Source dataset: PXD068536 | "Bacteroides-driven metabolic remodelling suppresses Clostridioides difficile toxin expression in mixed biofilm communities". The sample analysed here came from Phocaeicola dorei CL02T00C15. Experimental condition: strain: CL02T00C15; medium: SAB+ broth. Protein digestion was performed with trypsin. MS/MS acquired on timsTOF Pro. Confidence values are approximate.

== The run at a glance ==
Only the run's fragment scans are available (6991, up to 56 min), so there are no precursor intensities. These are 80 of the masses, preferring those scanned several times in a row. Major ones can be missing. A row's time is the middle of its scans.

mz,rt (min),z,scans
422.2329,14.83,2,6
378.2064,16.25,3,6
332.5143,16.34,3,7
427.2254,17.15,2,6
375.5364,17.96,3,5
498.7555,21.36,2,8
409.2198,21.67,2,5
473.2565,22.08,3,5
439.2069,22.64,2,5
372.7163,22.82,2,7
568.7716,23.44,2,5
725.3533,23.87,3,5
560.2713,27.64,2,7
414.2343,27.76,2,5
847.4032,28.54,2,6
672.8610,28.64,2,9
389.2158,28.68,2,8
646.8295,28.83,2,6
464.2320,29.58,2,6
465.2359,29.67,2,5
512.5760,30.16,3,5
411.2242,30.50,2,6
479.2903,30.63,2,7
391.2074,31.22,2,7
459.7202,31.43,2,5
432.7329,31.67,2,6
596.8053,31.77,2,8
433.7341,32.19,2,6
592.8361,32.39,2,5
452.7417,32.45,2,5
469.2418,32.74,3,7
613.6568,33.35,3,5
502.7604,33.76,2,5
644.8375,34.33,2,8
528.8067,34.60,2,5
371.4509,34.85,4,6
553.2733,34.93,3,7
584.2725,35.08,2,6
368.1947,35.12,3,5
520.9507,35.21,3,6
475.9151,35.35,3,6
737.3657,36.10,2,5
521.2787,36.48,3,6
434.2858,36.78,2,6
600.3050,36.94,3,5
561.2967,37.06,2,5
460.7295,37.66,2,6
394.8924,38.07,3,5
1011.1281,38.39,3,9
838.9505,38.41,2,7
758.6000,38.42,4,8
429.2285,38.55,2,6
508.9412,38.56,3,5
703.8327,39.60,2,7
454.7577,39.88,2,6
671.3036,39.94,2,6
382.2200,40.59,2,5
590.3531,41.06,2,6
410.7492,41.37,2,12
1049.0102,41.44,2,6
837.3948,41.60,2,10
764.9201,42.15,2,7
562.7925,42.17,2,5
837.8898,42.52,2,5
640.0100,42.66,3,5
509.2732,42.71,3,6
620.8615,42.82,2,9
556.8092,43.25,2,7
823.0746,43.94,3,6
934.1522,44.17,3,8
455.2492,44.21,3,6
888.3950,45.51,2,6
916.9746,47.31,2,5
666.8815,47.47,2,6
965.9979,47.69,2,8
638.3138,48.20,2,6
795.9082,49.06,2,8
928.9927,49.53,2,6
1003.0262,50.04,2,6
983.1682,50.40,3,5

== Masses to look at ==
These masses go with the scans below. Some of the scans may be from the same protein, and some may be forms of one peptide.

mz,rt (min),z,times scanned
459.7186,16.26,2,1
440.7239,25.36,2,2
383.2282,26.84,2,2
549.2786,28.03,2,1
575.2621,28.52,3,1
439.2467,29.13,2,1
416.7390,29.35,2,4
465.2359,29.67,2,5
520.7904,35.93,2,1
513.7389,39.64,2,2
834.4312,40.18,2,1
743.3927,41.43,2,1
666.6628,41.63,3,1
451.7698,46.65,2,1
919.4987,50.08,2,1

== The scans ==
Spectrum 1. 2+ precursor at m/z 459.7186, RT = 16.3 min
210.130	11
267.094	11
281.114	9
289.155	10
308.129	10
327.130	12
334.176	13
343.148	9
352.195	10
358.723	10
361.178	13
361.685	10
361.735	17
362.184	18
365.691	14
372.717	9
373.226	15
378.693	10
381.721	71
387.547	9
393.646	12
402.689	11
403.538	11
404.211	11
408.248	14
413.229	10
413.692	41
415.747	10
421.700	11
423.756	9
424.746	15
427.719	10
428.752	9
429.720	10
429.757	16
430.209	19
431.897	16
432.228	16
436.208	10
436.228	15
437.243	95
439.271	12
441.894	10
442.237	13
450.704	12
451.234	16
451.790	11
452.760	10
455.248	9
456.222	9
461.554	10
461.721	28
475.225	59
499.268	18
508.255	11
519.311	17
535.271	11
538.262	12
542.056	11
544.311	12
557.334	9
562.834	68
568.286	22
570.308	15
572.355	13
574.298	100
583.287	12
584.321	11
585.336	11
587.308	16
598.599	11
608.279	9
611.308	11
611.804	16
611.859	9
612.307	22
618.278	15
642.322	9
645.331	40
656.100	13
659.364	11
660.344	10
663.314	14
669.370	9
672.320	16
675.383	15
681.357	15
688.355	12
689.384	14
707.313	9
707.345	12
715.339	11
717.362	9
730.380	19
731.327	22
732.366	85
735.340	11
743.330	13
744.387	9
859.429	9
Suggested sequence: GESAVNADR
ID confidence: 99%
Next best: -
From: Peptidase M75 (GKD17_08510, A0A858XLF7)
Matched peaks:
y5	574.298
y7	732.366
y4	475.225
y6	645.331
y3	361.178
p-H2O²⁺	450.704
b4-H2O	327.130
y7-NH3	715.339

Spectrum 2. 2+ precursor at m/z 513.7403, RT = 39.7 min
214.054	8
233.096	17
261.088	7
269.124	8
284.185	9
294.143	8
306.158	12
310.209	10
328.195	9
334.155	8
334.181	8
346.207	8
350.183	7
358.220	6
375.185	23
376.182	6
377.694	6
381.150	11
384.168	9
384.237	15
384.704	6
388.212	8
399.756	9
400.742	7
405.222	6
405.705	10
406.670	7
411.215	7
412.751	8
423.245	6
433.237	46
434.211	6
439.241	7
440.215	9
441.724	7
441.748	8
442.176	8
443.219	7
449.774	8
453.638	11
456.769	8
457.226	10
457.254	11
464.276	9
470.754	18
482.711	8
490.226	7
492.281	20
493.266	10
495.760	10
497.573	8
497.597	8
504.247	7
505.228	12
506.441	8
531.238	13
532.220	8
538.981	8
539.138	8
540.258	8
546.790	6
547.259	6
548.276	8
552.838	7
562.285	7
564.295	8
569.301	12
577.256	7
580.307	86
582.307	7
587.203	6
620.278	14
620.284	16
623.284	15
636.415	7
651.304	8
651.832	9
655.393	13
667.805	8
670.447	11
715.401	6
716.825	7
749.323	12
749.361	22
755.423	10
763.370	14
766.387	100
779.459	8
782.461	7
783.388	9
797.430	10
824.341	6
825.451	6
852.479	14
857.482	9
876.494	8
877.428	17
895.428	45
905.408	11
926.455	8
Suggested sequence: MEWFSQAK
ID confidence: 99%
Next best: -
From: alpha-L-fucosidase (GKD17_15435, A0A858XQ76)
Matched peaks:
y6	766.387
y5	580.307
y4	433.237
y7	895.428
y6-NH3²⁺	375.185
y6-NH3	749.361
y7-H2O	877.428
a2	233.096
p-NH3²⁺	505.228
y3-H2O	328.195
y3	346.207
b2	261.088

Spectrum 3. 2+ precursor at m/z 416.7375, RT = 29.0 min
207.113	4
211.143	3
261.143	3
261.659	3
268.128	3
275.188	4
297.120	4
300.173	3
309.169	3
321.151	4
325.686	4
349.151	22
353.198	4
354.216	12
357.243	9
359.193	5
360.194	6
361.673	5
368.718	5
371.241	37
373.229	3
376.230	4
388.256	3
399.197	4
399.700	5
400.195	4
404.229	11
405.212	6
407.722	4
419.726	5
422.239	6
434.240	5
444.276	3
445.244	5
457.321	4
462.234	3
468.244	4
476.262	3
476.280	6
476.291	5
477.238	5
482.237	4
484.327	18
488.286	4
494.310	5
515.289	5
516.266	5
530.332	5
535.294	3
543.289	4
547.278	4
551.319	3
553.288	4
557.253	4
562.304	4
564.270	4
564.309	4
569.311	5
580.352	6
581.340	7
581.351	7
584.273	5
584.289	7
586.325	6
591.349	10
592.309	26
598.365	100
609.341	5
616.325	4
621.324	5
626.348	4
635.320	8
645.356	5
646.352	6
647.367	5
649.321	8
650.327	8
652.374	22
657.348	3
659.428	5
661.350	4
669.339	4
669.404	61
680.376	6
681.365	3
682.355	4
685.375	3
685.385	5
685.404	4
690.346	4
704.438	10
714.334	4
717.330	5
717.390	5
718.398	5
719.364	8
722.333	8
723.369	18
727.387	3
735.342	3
Suggested sequence: YANIPVR
ID confidence: 98%
Next best: -
From: Aspartokinase (RVH45_23380, A0AAE4LX74)
Matched peaks:
y5	598.365
y6	669.404
y3	371.241
b3	349.151
y6-NH3	652.374
y4	484.327
y3-NH3	354.216
y5-NH3	581.340
a4	434.240
a2	207.113
b4	462.234

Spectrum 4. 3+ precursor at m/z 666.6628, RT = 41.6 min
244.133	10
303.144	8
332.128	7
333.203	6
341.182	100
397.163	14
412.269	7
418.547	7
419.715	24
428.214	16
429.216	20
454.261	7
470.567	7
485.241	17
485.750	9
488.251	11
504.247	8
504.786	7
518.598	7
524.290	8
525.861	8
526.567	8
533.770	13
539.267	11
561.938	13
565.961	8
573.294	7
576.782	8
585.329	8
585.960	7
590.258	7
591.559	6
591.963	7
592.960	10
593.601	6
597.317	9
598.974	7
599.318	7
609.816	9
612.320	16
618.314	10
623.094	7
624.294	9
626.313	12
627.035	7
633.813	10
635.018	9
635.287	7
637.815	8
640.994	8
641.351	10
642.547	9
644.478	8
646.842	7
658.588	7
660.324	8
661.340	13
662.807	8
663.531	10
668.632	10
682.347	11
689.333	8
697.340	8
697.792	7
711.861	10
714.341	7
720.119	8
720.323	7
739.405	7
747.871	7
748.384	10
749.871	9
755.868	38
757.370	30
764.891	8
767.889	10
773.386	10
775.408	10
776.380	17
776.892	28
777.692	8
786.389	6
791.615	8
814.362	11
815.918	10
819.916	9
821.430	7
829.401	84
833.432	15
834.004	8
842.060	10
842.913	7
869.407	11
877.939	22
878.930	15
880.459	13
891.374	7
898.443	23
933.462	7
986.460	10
Suggested sequence: none found

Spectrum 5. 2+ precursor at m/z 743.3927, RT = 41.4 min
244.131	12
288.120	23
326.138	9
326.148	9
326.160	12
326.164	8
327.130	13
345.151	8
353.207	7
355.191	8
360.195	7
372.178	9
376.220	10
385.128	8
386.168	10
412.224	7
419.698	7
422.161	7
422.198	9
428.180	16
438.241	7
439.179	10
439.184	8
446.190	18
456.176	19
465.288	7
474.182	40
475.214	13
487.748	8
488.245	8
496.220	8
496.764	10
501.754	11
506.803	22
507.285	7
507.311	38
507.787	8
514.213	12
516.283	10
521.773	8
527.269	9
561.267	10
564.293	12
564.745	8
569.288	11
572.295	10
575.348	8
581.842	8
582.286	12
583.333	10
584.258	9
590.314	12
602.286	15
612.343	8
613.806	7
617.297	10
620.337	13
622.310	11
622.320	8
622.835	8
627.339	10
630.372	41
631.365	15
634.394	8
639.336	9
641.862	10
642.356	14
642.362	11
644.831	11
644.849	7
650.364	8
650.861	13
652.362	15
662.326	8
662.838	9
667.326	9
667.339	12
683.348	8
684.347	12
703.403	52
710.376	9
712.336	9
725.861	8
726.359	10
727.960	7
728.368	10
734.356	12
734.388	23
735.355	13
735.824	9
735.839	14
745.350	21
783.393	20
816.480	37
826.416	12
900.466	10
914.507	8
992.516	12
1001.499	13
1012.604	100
Suggested sequence: DATGEPVIGASVLEK
ID confidence: 90%
Next best: -
From: TonB-dependent receptor (E1I98_13325, A0A4R4GM42)
Matched peaks:
y10	1012.604
y7	703.403
b5	474.182
y8	816.480
p-H2O²⁺	734.388
b3	288.120
y10²⁺	506.803
b8	783.393
b5-H2O	456.176
a5	446.190
b4-H2O	327.130
y5	575.348
y13²⁺	650.364

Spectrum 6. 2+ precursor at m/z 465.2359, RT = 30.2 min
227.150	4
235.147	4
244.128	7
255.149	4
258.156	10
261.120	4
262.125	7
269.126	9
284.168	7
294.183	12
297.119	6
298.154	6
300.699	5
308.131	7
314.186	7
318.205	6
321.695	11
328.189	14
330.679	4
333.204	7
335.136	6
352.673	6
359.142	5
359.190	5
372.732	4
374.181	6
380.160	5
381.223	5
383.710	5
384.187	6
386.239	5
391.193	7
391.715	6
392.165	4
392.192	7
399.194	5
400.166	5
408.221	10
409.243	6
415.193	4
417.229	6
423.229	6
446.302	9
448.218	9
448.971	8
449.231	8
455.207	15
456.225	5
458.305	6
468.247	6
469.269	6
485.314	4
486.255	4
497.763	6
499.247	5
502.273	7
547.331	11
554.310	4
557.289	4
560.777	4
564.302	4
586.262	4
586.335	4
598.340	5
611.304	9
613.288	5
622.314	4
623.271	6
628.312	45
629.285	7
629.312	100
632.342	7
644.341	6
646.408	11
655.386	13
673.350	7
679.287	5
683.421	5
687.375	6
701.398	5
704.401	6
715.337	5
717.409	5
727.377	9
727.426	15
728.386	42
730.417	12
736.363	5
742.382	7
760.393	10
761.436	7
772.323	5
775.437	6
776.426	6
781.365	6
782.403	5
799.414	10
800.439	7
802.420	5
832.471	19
Suggested sequence: GIDGVPSER
ID confidence: 90%
Next best: -
From: Permease (F2Z07_20805, A0A6L3IYV6)
Matched peaks:
y3	391.193
y6	644.341
p-H2O²⁺	456.225

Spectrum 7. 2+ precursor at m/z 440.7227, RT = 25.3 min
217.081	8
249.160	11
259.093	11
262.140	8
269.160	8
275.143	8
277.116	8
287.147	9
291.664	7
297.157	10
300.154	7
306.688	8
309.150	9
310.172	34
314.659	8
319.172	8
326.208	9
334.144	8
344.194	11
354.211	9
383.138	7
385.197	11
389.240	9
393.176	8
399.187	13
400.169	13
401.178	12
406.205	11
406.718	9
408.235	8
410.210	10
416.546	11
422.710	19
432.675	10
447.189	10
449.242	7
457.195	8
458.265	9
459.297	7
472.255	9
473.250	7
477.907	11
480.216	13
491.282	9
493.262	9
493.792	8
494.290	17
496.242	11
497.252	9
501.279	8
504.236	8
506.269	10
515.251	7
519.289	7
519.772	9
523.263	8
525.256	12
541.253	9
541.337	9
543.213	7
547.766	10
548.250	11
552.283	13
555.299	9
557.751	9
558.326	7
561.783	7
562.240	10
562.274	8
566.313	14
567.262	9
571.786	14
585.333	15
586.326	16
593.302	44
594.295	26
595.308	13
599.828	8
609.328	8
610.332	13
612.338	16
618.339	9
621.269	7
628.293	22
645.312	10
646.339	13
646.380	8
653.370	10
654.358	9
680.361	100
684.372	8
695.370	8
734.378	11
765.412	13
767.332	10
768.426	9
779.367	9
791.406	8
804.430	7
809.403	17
Suggested sequence: AEADALYK
ID confidence: 99%
Next best: -
From: Family 10 glycosylhydrolase (FSA04_04055, A0A5C6LCR2)
Matched peaks:
y6	680.361
y2	310.172
y7	809.403
y4	494.290
y5	609.328
y7-H2O	791.406

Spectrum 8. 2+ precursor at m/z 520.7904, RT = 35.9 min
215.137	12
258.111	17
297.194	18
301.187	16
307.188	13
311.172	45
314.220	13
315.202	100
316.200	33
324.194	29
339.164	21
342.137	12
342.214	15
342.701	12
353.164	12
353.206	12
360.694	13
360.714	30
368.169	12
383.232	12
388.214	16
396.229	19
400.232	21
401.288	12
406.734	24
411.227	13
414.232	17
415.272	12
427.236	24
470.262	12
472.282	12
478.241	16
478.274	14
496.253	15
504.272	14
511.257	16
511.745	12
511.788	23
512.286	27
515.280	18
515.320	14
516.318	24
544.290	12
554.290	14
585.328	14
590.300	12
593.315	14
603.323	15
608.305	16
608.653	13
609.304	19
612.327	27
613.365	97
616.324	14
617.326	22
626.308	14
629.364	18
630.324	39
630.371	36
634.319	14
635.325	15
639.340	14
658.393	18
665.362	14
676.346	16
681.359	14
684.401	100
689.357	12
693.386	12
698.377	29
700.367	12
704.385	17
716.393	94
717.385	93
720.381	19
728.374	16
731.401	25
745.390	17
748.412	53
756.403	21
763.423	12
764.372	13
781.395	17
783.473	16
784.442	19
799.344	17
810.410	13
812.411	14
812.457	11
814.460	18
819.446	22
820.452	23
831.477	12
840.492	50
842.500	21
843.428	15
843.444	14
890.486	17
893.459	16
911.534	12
Suggested sequence: EAGVAPDLIR
ID confidence: 99%
Next best: -
From: O-acetylhomoserine (Thiol)-lyase (CE91St7_07580, A0AA37NGC6)
Matched peaks:
y6	684.401
y5	613.365
y8	840.492
p-NH3²⁺	512.286
y4	516.318
p-H2O²⁺	511.788
b4-H2O	339.164
b3	258.111
y7	783.473
y5²⁺	307.188
y6²⁺	342.701
y7-H2O²⁺	383.232
y3	401.288
y9	911.534

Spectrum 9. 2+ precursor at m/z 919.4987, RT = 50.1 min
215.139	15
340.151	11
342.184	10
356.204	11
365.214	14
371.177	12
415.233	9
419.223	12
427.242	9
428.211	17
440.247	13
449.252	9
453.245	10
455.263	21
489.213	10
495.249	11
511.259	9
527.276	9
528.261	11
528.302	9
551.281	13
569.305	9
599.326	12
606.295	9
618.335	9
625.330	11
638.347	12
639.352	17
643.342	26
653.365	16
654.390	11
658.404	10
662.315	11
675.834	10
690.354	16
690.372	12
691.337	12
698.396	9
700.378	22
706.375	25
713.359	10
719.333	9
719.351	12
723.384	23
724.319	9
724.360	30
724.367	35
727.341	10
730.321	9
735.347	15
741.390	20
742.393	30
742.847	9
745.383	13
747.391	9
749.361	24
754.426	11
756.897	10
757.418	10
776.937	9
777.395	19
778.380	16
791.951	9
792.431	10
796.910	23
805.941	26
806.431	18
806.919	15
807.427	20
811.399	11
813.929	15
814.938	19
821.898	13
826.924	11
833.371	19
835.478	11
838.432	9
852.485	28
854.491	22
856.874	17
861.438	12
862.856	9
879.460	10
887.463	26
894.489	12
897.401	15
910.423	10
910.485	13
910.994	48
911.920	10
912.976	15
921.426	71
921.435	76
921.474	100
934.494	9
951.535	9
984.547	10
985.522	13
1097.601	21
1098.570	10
Suggested sequence: AGVNLGGTAPLPFPEEIR
ID confidence: 90%
Next best: -
From: Membrane protein (CE91St7_02840, A0A076IX60)
Matched peaks:
b9-NH3	724.360
y7	887.463
y5	643.342
b9-H2O	723.384
y9	1097.601
b5	455.263
b9	741.390
p-H2O²⁺	910.485
y5-H2O	625.330
internal-PFP	342.184
b7	569.305
b11	951.535
b11-NH3	934.494

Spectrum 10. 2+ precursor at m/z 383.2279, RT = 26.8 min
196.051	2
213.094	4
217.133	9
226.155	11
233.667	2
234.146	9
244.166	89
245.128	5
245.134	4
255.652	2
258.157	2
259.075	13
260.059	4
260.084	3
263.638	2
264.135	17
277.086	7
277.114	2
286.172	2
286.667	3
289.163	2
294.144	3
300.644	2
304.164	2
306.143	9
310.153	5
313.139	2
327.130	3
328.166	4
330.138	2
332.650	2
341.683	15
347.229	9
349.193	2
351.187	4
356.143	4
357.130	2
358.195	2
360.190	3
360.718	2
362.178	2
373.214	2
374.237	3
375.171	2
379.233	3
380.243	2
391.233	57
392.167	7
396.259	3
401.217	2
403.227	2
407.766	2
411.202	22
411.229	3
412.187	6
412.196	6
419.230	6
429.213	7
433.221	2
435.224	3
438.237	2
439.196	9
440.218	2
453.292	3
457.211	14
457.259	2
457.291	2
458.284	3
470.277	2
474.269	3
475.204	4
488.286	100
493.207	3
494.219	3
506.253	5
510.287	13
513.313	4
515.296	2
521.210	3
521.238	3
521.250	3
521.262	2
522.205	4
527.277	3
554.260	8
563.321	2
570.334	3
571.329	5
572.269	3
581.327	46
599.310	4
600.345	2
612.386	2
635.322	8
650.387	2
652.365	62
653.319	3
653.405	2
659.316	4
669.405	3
Suggested sequence: LAAYISK
ID confidence: 99%
Next best: -
From: Small ribosomal subunit protein bS20 (rpsT, A0A076IXQ1)
Matched peaks:
y6	652.365
a4	391.233
y5	581.327
y4	510.287
y3	347.229
y2	234.146
b4	419.230
b4-H2O	401.217
y5-H2O	563.321
y4²⁺	255.652

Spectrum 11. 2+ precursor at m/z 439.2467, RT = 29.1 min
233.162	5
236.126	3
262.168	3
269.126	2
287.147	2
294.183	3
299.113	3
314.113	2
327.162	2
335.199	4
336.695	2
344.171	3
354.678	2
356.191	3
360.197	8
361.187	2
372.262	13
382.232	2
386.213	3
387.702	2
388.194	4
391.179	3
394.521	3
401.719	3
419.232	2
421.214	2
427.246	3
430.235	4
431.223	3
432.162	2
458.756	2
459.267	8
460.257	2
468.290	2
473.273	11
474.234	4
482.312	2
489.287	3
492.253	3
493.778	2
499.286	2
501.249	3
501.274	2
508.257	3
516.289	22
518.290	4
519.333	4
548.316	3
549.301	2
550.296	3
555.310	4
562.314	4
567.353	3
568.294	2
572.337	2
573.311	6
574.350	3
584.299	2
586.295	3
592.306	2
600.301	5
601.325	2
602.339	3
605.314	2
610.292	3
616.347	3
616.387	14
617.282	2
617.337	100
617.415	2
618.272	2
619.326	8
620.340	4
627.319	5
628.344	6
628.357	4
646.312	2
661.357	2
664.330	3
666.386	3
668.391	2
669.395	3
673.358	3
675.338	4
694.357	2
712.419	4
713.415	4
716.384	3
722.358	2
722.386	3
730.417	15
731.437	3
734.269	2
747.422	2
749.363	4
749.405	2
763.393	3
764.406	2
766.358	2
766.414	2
Suggested sequence: FLTGVQGR
ID confidence: 98%
Next best: -
From: Family 10 glycosylhydrolase (FSA04_04055, A0A5C6LCR2)
Matched peaks:
y6	617.337
y5	516.289
y7	730.417
y3	360.197
y4	459.267
b6-H2O	628.344
y6-NH3	600.301
a2	233.162
b5	518.290
p-H2O²⁺	430.235
y7-H2O	712.419
b4	419.232

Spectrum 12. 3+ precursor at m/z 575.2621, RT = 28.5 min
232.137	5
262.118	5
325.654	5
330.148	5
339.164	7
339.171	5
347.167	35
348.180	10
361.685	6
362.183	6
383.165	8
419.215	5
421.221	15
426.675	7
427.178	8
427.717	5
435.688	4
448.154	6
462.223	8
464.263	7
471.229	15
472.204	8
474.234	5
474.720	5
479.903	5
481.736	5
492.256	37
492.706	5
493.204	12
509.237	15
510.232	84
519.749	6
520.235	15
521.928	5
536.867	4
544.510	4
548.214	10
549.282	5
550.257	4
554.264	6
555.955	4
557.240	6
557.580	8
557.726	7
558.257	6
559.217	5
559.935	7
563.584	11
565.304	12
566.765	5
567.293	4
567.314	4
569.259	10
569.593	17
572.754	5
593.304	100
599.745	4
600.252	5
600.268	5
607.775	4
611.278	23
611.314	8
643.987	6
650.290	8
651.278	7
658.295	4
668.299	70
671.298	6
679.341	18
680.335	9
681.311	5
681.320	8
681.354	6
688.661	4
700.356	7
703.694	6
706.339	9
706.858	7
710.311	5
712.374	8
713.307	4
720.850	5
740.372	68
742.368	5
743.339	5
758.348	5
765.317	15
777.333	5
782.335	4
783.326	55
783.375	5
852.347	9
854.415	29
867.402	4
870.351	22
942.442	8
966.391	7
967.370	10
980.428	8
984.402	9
Suggested sequence: unknown

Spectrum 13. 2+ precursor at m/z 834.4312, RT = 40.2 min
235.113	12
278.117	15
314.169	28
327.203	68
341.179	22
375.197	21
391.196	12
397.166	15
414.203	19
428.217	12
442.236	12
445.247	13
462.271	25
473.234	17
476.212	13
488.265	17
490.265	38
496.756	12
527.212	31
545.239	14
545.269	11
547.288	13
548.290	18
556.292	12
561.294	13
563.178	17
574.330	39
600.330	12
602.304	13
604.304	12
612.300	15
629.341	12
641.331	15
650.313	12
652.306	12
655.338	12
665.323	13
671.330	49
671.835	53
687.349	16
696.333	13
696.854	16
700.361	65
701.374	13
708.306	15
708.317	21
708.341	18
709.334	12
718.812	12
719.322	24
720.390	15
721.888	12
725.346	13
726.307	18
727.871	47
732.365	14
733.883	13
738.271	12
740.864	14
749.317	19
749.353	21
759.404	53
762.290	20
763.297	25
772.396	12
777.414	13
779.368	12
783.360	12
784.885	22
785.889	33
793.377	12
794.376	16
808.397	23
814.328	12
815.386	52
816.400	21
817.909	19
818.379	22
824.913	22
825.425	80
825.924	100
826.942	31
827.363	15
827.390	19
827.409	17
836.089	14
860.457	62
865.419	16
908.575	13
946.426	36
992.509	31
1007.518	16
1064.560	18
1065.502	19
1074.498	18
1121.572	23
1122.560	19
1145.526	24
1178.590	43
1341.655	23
Suggested sequence: VNLYGGGFTGQSQALR
ID confidence: 99%
Next best: -
From: Small ribosomal subunit protein uS9 (rpsI, A0A076J0M6)
Matched peaks:
p-NH3²⁺	825.924
p-H2O²⁺	825.425
b3	327.203
y8	860.457
y7	759.404
y13²⁺ M+1	671.835
y13²⁺	671.330
y14²⁺	727.871
y12	1178.590
y5	574.330
b4	490.265
a4	462.271
y13	1341.655
b8	808.397
y11	1121.572
y15²⁺	784.885
y10	1064.560
b4-NH3	473.234
y9	1007.518
b5	547.288
y11²⁺	561.294
b6	604.304
internal-NLY	391.196

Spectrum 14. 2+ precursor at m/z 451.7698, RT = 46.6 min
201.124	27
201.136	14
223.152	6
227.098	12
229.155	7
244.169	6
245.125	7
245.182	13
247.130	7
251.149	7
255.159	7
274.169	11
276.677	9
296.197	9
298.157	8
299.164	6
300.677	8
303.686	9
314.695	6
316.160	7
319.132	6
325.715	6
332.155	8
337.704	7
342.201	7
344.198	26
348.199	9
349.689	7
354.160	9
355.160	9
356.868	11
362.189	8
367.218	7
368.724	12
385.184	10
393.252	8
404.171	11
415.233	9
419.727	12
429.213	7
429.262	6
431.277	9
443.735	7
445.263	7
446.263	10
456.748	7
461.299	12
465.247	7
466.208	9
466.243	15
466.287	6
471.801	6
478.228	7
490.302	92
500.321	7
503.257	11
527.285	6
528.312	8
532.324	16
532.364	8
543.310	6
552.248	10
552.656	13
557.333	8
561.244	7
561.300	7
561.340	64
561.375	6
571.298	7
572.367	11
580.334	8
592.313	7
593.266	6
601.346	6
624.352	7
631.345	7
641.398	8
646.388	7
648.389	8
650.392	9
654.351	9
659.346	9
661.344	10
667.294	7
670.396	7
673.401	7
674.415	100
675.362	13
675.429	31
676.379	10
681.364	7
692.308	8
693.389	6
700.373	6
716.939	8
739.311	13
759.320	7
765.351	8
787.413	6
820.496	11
Suggested sequence: DLIAPFVK
ID confidence: 90%
Next best: -
From: alpha-L-fucosidase (GKD17_15435, A0A858XQ76)
Matched peaks:
y6	674.415
y4	490.302
y5	561.340
a2	201.124
internal-PFV	344.198
internal-APFV	415.233
y3	393.252
y2-NH3	229.155
b3	342.201

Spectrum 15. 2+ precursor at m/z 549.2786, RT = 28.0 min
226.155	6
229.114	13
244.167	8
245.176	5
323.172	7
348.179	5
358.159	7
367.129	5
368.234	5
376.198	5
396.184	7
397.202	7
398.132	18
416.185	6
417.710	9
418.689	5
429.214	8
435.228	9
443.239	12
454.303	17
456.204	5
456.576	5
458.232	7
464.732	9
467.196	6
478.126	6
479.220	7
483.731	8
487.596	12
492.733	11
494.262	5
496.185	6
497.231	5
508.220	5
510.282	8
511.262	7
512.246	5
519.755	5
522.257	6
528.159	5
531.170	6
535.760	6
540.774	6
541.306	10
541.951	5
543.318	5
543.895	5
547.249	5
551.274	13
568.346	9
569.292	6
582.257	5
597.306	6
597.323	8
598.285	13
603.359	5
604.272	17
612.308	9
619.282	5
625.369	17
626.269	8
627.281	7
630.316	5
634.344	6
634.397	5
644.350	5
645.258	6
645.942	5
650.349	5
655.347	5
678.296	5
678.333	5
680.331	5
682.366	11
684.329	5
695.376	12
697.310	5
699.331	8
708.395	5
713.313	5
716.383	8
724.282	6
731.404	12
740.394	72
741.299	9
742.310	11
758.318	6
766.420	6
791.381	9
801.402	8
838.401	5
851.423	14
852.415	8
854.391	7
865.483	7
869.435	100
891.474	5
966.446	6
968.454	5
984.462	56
Suggested sequence: not identified

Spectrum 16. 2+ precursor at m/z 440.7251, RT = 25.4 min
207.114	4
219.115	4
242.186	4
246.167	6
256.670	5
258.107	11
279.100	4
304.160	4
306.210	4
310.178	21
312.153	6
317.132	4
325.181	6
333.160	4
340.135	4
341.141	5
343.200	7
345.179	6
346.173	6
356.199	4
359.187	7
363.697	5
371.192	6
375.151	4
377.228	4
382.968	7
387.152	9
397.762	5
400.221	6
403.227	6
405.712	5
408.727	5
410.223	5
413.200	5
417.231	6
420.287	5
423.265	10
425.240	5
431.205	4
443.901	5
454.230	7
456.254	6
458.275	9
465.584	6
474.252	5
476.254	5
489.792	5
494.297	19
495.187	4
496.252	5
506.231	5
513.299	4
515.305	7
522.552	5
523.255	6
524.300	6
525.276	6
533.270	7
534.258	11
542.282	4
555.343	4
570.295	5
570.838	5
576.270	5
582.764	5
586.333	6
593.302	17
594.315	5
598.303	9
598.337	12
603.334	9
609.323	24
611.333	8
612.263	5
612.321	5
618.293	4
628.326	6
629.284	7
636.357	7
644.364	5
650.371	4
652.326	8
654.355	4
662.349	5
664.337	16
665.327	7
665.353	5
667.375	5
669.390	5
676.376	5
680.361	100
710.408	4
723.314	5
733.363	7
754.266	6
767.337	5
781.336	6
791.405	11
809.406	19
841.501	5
The same precursor as scan 7 and at about the same time. Recurring here: that scan's y2, y4, y5, y6 and y7.
Suggested sequence: AEADALYK
ID confidence: 99%
Next best: -
From: Family 10 glycosylhydrolase (FSA04_04055, A0A5C6LCR2)
Matched peaks:
y6	680.361
y5	609.323
y2	310.178
y4	494.297
y7	809.406
internal-ADA	258.107
y7-H2O	791.405
y3	423.265
b4	387.152
internal-ADAL	371.192
y6-H2O	662.349

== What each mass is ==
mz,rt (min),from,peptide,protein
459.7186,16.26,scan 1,GESAVNADR,Peptidase M75 (A0A858XLF7)
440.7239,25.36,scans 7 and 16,AEADALYK,Family 10 glycosylhydrolase (A0A5C6LCR2)
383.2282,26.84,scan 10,LAAYISK,rpsT
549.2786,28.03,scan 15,unassigned,-
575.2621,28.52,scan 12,unassigned,-
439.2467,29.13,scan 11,FLTGVQGR,Family 10 glycosylhydrolase (A0A5C6LCR2)
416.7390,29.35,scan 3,YANIPVR,Aspartokinase (A0AAE4LX74)
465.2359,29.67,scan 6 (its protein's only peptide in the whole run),GIDGVPSER,Permease (A0A6L3IYV6) (rests on one peptide)
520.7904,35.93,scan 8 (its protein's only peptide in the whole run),EAGVAPDLIR,O-acetylhomoserine (Thiol)-lyase (A0AA37NGC6) (rests on one peptide)
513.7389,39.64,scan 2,MEWFSQAK,alpha-L-fucosidase (A0A858XQ76)
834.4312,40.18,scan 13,VNLYGGGFTGQSQALR,rpsI
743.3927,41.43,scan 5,DATGEPVIGASVLEK,TonB-dependent receptor (A0A4R4GM42)
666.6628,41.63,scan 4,unassigned,-
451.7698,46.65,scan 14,DLIAPFVK,alpha-L-fucosidase (A0A858XQ76)
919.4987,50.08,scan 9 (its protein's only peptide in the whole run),AGVNLGGTAPLPFPEEIR,Membrane protein (A0A076IX60) (rests on one peptide)

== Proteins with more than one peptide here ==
- Scans 2 and 14: 2 peptides of alpha-L-fucosidase (GKD17_15435, A0A858XQ76). These scans cover residues 38-45 and 136-143 of its 449 residues.
- Scans 7, 11 and 16: 2 peptides of Family 10 glycosylhydrolase (FSA04_04055, A0A5C6LCR2). These scans cover residues 75-82 and 91-98 of its 499 residues.